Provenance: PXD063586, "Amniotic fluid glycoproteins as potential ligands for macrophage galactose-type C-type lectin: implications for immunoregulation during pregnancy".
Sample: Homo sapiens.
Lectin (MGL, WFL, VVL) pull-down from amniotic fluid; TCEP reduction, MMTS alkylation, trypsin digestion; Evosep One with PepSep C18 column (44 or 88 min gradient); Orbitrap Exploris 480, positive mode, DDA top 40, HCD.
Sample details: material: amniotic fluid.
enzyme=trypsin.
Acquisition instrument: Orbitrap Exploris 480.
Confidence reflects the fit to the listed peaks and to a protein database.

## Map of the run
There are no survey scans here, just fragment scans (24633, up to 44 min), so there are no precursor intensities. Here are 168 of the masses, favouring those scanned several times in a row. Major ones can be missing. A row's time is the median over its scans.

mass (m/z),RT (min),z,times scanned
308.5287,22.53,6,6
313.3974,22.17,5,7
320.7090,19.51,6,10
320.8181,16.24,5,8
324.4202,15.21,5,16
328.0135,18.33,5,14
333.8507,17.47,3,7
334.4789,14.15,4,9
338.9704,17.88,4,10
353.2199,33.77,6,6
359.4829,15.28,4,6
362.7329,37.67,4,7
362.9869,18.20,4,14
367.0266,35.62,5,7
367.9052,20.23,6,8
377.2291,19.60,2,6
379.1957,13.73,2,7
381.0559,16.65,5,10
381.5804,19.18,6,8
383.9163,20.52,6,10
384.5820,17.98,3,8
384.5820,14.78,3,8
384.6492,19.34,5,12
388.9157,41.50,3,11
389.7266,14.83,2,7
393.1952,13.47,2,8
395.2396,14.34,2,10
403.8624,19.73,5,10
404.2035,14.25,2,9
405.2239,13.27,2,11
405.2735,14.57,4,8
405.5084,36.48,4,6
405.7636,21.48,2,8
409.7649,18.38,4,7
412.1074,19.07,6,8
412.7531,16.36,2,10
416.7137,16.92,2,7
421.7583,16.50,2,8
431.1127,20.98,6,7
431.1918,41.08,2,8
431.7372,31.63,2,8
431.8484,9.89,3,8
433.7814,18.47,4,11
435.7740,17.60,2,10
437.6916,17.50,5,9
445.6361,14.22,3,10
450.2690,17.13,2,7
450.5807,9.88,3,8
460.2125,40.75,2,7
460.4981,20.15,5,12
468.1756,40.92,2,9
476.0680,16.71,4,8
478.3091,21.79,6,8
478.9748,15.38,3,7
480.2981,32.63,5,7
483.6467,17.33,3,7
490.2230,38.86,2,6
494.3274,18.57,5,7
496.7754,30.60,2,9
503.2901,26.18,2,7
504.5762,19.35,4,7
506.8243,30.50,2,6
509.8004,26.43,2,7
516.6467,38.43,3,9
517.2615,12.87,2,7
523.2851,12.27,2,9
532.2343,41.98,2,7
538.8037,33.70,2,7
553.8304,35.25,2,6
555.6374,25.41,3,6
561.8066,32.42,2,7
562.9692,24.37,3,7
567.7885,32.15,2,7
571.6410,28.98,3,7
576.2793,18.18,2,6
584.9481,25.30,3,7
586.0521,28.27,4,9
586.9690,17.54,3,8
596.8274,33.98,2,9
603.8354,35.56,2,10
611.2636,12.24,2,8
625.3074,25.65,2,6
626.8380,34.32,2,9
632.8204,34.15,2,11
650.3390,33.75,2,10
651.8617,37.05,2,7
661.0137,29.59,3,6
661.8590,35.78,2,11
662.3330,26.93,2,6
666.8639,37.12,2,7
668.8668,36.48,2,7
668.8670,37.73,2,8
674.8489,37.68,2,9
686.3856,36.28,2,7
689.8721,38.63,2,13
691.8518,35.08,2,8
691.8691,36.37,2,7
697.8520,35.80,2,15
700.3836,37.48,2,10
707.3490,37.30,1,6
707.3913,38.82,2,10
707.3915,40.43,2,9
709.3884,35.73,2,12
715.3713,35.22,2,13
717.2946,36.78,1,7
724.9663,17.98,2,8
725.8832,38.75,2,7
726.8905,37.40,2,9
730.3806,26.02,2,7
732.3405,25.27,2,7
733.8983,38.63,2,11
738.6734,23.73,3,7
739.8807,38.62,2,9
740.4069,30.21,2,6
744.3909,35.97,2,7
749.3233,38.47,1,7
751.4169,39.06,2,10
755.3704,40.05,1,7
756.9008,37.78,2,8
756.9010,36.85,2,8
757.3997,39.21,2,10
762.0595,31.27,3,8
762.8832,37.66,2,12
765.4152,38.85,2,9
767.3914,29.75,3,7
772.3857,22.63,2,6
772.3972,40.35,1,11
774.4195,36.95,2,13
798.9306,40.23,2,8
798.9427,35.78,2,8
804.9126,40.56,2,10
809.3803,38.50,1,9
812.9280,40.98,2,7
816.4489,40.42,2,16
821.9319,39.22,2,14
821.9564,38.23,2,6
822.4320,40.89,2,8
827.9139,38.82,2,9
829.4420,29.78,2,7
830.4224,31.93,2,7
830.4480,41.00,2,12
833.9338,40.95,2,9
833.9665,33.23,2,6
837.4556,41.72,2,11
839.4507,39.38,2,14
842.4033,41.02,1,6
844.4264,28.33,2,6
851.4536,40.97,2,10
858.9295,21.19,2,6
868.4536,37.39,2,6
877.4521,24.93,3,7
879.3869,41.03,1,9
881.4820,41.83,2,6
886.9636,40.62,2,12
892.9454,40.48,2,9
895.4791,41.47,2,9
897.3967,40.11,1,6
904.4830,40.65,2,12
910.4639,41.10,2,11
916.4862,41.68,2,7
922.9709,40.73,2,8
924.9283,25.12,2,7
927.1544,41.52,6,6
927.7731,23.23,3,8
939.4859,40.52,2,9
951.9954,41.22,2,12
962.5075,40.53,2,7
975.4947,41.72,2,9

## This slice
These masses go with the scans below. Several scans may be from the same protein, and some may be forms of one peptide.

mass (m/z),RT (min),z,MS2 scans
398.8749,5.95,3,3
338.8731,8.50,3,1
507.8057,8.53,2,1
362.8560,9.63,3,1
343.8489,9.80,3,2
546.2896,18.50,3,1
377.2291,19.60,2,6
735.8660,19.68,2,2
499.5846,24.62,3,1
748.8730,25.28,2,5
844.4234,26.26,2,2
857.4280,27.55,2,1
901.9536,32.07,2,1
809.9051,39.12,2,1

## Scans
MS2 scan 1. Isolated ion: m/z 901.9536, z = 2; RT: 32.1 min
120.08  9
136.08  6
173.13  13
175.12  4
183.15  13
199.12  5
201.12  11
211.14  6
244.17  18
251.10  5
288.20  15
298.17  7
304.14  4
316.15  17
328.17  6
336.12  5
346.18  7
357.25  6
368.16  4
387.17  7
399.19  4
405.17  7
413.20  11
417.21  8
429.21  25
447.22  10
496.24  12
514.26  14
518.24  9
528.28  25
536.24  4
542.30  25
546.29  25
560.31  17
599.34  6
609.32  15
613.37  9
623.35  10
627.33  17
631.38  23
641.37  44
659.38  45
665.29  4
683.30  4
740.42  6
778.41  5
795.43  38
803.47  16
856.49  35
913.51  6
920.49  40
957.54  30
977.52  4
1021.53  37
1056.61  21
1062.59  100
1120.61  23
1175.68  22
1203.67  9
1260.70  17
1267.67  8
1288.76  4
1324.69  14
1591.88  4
Putative peptide: SLDYGFVTPLTSM[+15.9949]SIR (prob. 0.98)
Peak labels: 175.12 = y1, 288.20 = y2, 920.49 = y8, 1021.53 = y9, 1120.61 = y10, 1267.67 = y11, 1324.69 = y12, 201.12 = b2, 316.15 = b3, 536.24 = b5, 683.30 = b6, 856.49 = y8-CH4SO, 957.54 = y9-CH4SO, 1056.61 = y10-CH4SO, 1203.67 = y11-CH4SO, 1260.70 = y12-CH4SO, 665.29 = b6-H2O, 173.13 = a2, 336.12 = internal DYG, 368.16 = internal YGF, 120.08 = immonium F, 136.08 = immonium Y

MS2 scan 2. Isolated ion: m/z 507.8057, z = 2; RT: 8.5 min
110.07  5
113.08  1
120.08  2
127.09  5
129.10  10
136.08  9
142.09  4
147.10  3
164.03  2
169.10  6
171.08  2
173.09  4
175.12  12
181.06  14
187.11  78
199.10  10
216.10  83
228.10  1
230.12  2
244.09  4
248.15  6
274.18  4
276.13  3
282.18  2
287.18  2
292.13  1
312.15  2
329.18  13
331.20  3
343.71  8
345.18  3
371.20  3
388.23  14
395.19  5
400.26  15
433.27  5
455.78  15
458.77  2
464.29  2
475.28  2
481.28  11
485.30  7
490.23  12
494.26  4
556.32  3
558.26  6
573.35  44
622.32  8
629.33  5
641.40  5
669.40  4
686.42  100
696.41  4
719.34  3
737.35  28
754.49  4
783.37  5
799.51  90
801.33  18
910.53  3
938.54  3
Putative peptide: SQILK[+57.0215]NVR (prob. 0.90)
Peak labels: 175.12 = y1, 274.18 = y2, 388.23 = y3, 573.35 = y4, 287.18 = y4 2+, 686.42 = y5, 799.51 = y6, 400.26 = y6 2+, 464.29 = y7 2+, 216.10 = b2, 329.18 = b3, 371.20 = y3-NH3, 556.32 = y4-NH3, 669.40 = y5-NH3, 455.78 = y7-NH3 2+

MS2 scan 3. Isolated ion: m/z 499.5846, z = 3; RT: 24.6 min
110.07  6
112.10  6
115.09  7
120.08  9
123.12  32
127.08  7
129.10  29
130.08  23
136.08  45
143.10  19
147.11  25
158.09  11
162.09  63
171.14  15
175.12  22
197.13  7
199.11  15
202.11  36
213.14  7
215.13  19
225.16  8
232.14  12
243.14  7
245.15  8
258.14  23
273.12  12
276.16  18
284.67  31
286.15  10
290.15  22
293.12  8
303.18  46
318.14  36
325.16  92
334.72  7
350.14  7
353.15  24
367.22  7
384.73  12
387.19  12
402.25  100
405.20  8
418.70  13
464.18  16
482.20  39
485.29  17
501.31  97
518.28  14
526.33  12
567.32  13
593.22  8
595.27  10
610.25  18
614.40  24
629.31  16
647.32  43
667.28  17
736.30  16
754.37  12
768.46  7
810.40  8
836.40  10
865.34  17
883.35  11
Putative peptide: [+26.0157]-QYYEGSEIVVAGR (prob. 0.85) or another sequence or form (prob. 0.15)
Peak labels: 175.12 = y1, 232.14 = y2, 303.18 = y3, 402.25 = y4, 501.31 = y5, 614.40 = y6, 318.14 = b2, 610.25 = b4, 667.28 = b5, 883.35 = b7, 158.09 = y1-NH3, 286.15 = y3-NH3, 464.18 = b3-NH3, 593.22 = b4-NH3, 736.30 = b6-H2O, 865.34 = b7-H2O, 290.15 = a2, 350.14 = internal YEG, 387.19 = internal GSEI, 136.08 = immonium Y

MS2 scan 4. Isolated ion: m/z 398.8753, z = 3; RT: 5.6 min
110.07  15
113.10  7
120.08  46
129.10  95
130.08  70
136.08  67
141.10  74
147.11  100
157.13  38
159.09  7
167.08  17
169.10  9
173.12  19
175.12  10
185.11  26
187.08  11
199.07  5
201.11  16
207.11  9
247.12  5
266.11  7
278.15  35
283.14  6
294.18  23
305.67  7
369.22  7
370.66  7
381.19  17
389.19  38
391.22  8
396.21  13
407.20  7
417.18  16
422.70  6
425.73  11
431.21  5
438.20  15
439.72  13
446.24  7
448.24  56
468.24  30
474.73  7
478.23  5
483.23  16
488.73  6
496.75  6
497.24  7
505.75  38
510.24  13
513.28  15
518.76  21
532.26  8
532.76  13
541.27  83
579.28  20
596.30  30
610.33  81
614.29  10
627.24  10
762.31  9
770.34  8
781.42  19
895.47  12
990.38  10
Putative peptide: IADNK[+57.0215]QSSFK (prob. 0.90)
Peak labels: 147.11 = y1, 294.18 = y2, 468.24 = y4, 596.30 = y5, 781.42 = y6, 391.22 = y6 2+, 895.47 = y7, 448.24 = y7 2+, 505.75 = y8 2+, 541.27 = y9 2+, 129.10 = y1-H2O, 130.08 = y1-NH3, 579.28 = y5-NH3, 439.72 = y7-NH3 2+, 496.75 = y8-H2O 2+, 497.24 = y8-NH3 2+, 532.26 = y9-H2O 2+, 532.76 = y9-NH3 2+, 120.08 = immonium F

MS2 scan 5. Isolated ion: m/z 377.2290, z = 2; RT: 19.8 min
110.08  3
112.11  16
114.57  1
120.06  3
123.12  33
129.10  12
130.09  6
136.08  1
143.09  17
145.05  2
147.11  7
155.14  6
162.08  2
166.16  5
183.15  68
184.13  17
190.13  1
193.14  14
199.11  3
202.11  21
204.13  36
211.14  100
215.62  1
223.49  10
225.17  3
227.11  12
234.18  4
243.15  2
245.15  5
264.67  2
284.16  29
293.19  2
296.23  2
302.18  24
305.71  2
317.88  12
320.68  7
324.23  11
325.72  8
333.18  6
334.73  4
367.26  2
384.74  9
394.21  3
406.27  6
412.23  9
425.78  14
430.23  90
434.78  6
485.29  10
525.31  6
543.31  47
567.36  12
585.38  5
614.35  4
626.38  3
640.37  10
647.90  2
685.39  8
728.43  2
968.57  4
Putative peptide: IPLEPGK (prob. 0.80) or IPLPEGK (prob. 0.10)
The order of two neighbouring residues is in doubt.
Peak labels (best match): 147.11 = y1, 204.13 = y2, 430.23 = y4, 215.62 = y4 2+, 543.31 = y5, 640.37 = y6, 211.14 = b2, 324.23 = b3, 129.10 = y1-H2O, 284.16 = y3-NH3, 525.31 = y5-H2O, 183.15 = a2, 296.23 = a3

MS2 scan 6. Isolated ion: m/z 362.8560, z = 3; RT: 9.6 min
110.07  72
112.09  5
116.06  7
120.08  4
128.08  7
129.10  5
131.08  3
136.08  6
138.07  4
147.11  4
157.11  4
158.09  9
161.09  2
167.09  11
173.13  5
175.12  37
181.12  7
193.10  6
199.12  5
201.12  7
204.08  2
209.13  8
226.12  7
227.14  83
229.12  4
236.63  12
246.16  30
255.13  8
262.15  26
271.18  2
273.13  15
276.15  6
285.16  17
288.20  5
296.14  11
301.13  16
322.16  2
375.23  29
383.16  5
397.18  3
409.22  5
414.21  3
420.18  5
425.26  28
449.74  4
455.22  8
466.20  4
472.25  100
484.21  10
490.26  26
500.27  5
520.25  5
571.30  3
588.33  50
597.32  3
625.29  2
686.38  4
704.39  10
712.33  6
Putative peptide: STH[+57.0215]TLDLSR (prob. 0.90)
Peak labels: 175.12 = y1, 262.15 = y2, 490.26 = y4, 704.39 = y6, 449.74 = y7 2+, 500.27 = y8 2+, 383.16 = b3, 484.21 = b4, 712.33 = b6, 157.11 = y1-H2O, 158.09 = y1-NH3, 472.25 = y4-H2O, 236.63 = y4-H2O 2+, 686.38 = y6-H2O, 466.20 = b4-H2O, 161.09 = a2, 173.13 = internal LS-CO, 201.12 = internal LS, 296.14 = internal TH[+57.0215], 397.18 = internal TH[+57.0215]T, 409.22 = internal H[+57.0215]TL, 110.07 = immonium H

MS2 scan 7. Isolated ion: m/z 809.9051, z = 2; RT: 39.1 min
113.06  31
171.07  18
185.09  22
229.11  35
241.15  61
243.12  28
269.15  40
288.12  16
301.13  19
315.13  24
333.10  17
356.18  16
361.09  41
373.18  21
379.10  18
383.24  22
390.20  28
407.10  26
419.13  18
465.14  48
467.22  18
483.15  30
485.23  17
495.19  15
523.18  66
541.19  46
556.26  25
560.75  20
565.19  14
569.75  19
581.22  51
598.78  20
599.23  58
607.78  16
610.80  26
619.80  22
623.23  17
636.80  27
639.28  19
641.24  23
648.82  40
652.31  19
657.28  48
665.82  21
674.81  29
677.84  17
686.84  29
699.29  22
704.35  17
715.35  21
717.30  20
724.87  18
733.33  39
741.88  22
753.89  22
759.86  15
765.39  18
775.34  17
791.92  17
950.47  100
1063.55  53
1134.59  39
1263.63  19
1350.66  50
Putative peptide: [+26.0157]-ELSEALGQIFDSQR (prob. 0.90)
Peak labels: 652.31 = y5, 765.39 = y6, 950.47 = y8, 1063.55 = y9, 1134.59 = y10, 1263.63 = y11, 1350.66 = y12, 269.15 = b2, 356.18 = b3, 556.26 = b5, 241.15 = a2, 288.12 = internal SEA

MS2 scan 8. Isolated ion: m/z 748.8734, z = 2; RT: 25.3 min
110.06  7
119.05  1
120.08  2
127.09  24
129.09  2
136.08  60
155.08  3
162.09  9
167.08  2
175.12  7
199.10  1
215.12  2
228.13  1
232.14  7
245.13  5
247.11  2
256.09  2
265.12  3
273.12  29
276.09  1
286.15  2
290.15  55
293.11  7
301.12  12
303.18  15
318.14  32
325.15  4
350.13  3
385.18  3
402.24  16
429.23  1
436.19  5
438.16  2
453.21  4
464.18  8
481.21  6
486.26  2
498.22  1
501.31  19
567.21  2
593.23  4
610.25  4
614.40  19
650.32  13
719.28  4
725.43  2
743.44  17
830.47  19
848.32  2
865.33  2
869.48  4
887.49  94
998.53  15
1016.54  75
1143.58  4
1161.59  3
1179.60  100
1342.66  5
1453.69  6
The same neutral mass as scan 3, at another charge. The peaks in common include scan 3's b2, b4, y1, y2, y3, y4, y5 and y6.
Putative peptide: [+26.0157]-QYYEGSEIVVAGR (prob. 0.85) or another sequence or form (prob. 0.15)
Peak labels: 175.12 = y1, 232.14 = y2, 303.18 = y3, 402.24 = y4, 501.31 = y5, 614.40 = y6, 743.44 = y7, 830.47 = y8, 887.49 = y9, 1016.54 = y10, 1179.60 = y11, 1342.66 = y12, 155.08 = b1, 318.14 = b2, 481.21 = b3, 610.25 = b4, 286.15 = y3-NH3, 725.43 = y7-H2O, 869.48 = y9-H2O, 998.53 = y10-H2O, 1161.59 = y11-H2O, 301.12 = b2-NH3, 464.18 = b3-NH3, 865.33 = b7-H2O, 127.09 = a1, 290.15 = a2, 453.21 = a3, 228.13 = internal VAG, 265.12 = internal YE-CO, 293.11 = internal YE, 350.13 = internal YEG, 429.23 = internal SEIV, 136.08 = immonium Y

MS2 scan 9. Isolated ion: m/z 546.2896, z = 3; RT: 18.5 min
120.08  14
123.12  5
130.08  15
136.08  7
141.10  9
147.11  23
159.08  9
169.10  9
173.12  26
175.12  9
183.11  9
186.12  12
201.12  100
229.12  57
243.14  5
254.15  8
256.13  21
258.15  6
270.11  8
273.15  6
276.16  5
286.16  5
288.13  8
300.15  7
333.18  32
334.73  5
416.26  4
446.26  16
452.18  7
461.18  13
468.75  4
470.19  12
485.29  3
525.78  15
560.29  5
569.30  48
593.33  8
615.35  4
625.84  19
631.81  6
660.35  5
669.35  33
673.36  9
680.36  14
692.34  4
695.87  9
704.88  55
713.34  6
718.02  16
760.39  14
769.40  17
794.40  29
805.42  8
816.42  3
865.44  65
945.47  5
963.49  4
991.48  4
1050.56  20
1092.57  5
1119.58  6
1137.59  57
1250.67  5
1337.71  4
Putative peptide: VEASISK[+57.0215]ANSFLGEK (prob. 0.90)
Peak labels: 147.11 = y1, 276.16 = y2, 333.18 = y3, 446.26 = y4, 593.33 = y5, 680.36 = y6, 794.40 = y7, 865.44 = y8, 1050.56 = y9, 525.78 = y9 2+, 1137.59 = y10, 569.30 = y10 2+, 1250.67 = y11, 625.84 = y11 2+, 1337.71 = y12, 669.35 = y12 2+, 704.88 = y13 2+, 769.40 = y14 2+, 229.12 = b2, 300.15 = b3, 258.15 = y2-H2O, 1119.58 = y10-H2O, 560.29 = y10-H2O 2+, 660.35 = y12-H2O 2+, 695.87 = y13-H2O 2+, 760.39 = y14-H2O 2+, 201.12 = a2

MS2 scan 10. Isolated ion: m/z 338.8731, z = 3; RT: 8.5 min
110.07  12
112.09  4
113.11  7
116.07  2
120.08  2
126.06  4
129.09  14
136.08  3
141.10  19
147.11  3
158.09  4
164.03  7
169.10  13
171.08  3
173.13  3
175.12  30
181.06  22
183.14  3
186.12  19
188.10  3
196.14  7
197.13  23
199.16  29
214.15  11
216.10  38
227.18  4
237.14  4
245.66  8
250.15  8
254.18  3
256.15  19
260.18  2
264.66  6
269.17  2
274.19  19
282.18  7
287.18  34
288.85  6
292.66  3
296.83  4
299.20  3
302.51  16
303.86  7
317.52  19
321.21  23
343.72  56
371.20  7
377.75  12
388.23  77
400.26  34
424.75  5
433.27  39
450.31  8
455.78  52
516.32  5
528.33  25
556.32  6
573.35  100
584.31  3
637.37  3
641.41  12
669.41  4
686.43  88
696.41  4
Same neutral mass as scan 2, at another charge and at about the same time. Shared peaks include that scan's b2, y1, y2, y3, y4, y4 2+, y5 and y6 2+.
Putative peptide: SQILK[+57.0215]NVR (prob. 0.90)
Peak labels: 175.12 = y1, 274.19 = y2, 388.23 = y3, 573.35 = y4, 287.18 = y4 2+, 686.43 = y5, 343.72 = y5 2+, 400.26 = y6 2+, 216.10 = b2, 158.09 = y1-NH3, 371.20 = y3-NH3, 556.32 = y4-NH3, 669.41 = y5-NH3, 455.78 = y7-NH3 2+, 188.10 = a2, 227.18 = internal IL, 112.09 = immonium R-NH3

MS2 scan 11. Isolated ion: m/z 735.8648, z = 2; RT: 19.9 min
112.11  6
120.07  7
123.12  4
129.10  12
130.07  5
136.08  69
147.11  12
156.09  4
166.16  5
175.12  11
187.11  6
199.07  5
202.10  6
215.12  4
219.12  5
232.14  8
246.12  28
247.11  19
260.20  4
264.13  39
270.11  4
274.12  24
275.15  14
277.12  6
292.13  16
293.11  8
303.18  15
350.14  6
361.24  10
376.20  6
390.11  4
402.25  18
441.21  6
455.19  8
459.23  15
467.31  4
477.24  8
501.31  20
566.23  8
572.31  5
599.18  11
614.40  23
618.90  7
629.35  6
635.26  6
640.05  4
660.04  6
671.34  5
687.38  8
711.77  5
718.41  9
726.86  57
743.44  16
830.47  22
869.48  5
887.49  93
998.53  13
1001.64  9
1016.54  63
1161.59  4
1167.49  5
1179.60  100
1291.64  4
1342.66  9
Compared with scan 3, this peptide measures about 26.02 Da lighter. Shared peaks include scan 3's y1, y2, y3, y4, y5 and y6. Shifted by that mass: that scan's b2 to 292.13.
Putative peptide: QYYEGSEIVVAGR (prob. 0.99)
Peak labels: 175.12 = y1, 232.14 = y2, 303.18 = y3, 402.25 = y4, 501.31 = y5, 614.40 = y6, 743.44 = y7, 830.47 = y8, 887.49 = y9, 1016.54 = y10, 1179.60 = y11, 1342.66 = y12, 292.13 = b2, 455.19 = b3, 869.48 = y9-H2O, 998.53 = y10-H2O, 1161.59 = y11-H2O, 274.12 = b2-H2O, 566.23 = b4-H2O, 264.13 = a2, 726.86 = precursor-H2O 2+, 293.11 = internal YE, 350.14 = internal YEG, 136.08 = immonium Y

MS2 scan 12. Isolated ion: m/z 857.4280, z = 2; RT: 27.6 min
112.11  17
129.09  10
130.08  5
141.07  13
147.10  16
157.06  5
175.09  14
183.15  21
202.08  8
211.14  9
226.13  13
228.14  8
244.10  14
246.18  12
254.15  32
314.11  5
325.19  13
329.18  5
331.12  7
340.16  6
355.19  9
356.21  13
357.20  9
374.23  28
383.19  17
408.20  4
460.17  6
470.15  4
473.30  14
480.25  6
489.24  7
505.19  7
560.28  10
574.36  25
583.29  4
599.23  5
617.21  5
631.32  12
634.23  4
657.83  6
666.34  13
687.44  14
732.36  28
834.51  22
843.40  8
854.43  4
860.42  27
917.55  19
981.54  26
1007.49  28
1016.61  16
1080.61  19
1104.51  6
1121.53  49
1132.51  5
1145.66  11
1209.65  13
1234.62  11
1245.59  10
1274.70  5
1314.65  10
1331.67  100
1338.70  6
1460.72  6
Putative peptide: [+26.0157]-GGLEPINFQTAADQAR (prob. 0.85) or another sequence or form (prob. 0.15)
Peak labels: 489.24 = y4, 560.28 = y5, 631.32 = y6, 732.36 = y7, 860.42 = y8, 1007.49 = y9, 1121.53 = y10, 1234.62 = y11, 1331.67 = y12, 666.34 = y12 2+, 1460.72 = y13, 141.07 = b2, 254.15 = b3, 383.19 = b4, 480.25 = b5, 843.40 = y8-NH3, 1104.51 = y10-NH3, 1314.65 = y12-NH3, 657.83 = y12-NH3 2+, 325.19 = internal PIN

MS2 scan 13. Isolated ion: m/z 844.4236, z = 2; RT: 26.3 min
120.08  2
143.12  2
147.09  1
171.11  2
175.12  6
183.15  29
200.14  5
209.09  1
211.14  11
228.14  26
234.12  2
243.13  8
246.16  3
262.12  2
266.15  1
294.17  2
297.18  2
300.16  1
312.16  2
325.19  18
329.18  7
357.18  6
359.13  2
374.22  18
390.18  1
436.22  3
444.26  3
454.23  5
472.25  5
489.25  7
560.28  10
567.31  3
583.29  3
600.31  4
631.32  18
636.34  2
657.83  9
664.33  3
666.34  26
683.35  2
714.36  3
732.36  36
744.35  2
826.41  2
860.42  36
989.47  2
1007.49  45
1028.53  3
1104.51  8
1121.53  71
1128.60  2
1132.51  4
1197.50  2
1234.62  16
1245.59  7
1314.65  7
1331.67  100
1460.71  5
Against scan 12, this peptide measures about 26.01 Da lighter. Shared peaks include that scan's y7, y8, y9, y10, y11, y12, y12 2+ and y13. Shifted by that mass: scan 12's b3 to 228.14, b4 to 357.18, b5 to 454.23.
Putative peptide: GGLEPINFQTAADQAR (prob. 0.99)
Peak labels: 175.12 = y1, 246.16 = y2, 374.22 = y3, 560.28 = y5, 631.32 = y6, 732.36 = y7, 860.42 = y8, 1007.49 = y9, 1121.53 = y10, 1234.62 = y11, 1331.67 = y12, 666.34 = y12 2+, 1460.71 = y13, 228.14 = b3, 357.18 = b4, 454.23 = b5, 567.31 = b6, 989.47 = y9-H2O, 1104.51 = y10-NH3, 657.83 = y12-NH3 2+, 436.22 = b5-H2O, 664.33 = b7-NH3, 200.14 = a3, 329.18 = a4, 143.12 = internal GL-CO, 171.11 = internal GL, 211.14 = internal PI, 234.12 = internal NF-CO, 243.13 = internal LE, 262.12 = internal NF, 300.16 = internal GLE, 325.19 = internal PIN, 390.18 = internal NFQ, 600.31 = internal PINFQ, 120.08 = immonium F

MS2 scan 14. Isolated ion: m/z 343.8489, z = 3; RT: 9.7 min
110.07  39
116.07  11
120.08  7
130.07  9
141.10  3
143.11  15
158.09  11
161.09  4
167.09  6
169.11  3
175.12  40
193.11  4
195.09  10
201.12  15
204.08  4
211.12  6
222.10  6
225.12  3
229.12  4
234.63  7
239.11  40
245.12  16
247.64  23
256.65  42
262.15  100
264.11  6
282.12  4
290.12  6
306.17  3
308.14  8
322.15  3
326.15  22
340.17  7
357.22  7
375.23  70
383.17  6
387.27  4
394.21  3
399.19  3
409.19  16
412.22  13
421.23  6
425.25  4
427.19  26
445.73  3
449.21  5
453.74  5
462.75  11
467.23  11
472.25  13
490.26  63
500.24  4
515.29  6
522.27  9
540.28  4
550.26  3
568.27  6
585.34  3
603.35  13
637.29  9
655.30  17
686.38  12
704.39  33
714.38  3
Relative to scan 6, this peptide measures about 57.02 Da lighter. Recurring here: that scan's y1, y2, y4 and y6. Shifted by that mass, divided by the ion's charge: scan 6's b3 to 326.15, b4 to 427.19, b6 to 655.30, y7 2+ to 421.23.
Putative peptide: STHTLDLSR (prob. 0.99)
Peak labels: 175.12 = y1, 262.15 = y2, 375.23 = y3, 490.26 = y4, 603.35 = y5, 704.39 = y6, 421.23 = y7 2+, 326.15 = b3, 427.19 = b4, 540.28 = b5, 655.30 = b6, 158.09 = y1-NH3, 245.12 = y2-NH3, 357.22 = y3-H2O, 472.25 = y4-H2O, 585.34 = y5-H2O, 686.38 = y6-H2O, 412.22 = y7-H2O 2+, 462.75 = y8-H2O 2+, 308.14 = b3-H2O, 409.19 = b4-H2O, 522.27 = b5-H2O, 637.29 = b6-H2O, 161.09 = a2, 201.12 = internal LS, 211.12 = internal TH-CO, 229.12 = internal LD, 239.11 = internal TH, 467.23 = internal HTLD, 110.07 = immonium H

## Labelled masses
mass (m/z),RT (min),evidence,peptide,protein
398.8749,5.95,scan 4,IADNK[+57.0215]QSSFK,ITIH1
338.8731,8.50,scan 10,SQILK[+57.0215]NVR,ITIH1
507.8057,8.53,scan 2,SQILK[+57.0215]NVR,ITIH1
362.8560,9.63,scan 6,STH[+57.0215]TLDLSR,LGALS3BP
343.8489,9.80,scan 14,STHTLDLSR,LGALS3BP
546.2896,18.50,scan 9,VEASISK[+57.0215]ANSFLGEK,C4A
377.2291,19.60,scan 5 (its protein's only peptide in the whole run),IPLEPGK (uncertain),"DMD, if the peptide is right (rests on one peptide)"
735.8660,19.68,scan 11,QYYEGSEIVVAGR,ITIH1
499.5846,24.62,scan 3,[+26.0157]-QYYEGSEIVVAGR,ITIH1
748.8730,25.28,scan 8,[+26.0157]-QYYEGSEIVVAGR,ITIH1
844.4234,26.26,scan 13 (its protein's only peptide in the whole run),GGLEPINFQTAADQAR,"SERPINB14 of Gallus gallus, a contaminant (rests on one peptide)"
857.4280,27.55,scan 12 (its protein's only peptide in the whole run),[+26.0157]-GGLEPINFQTAADQAR,"SERPINB14 of Gallus gallus, a contaminant (rests on one peptide)"
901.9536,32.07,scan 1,SLDYGFVTPLTSM[+15.9949]SIR,ITIH1
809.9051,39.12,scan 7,[+26.0157]-ELSEALGQIFDSQR,LGALS3BP

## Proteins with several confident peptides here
- Scans 1, 2, 3, 4, 8, 10 and 11: 4 peptides of Inter-alpha-trypsin inhibitor heavy chain H1 (ITIH1, P19827). These scans cover residues 414-421, 502-524 and 597-612 of its 911 residues.
- Scans 6, 7 and 14: 2 peptides of Galectin-3-binding protein (LGALS3BP, Q08380). These scans cover residues 129-151 of its 585 residues.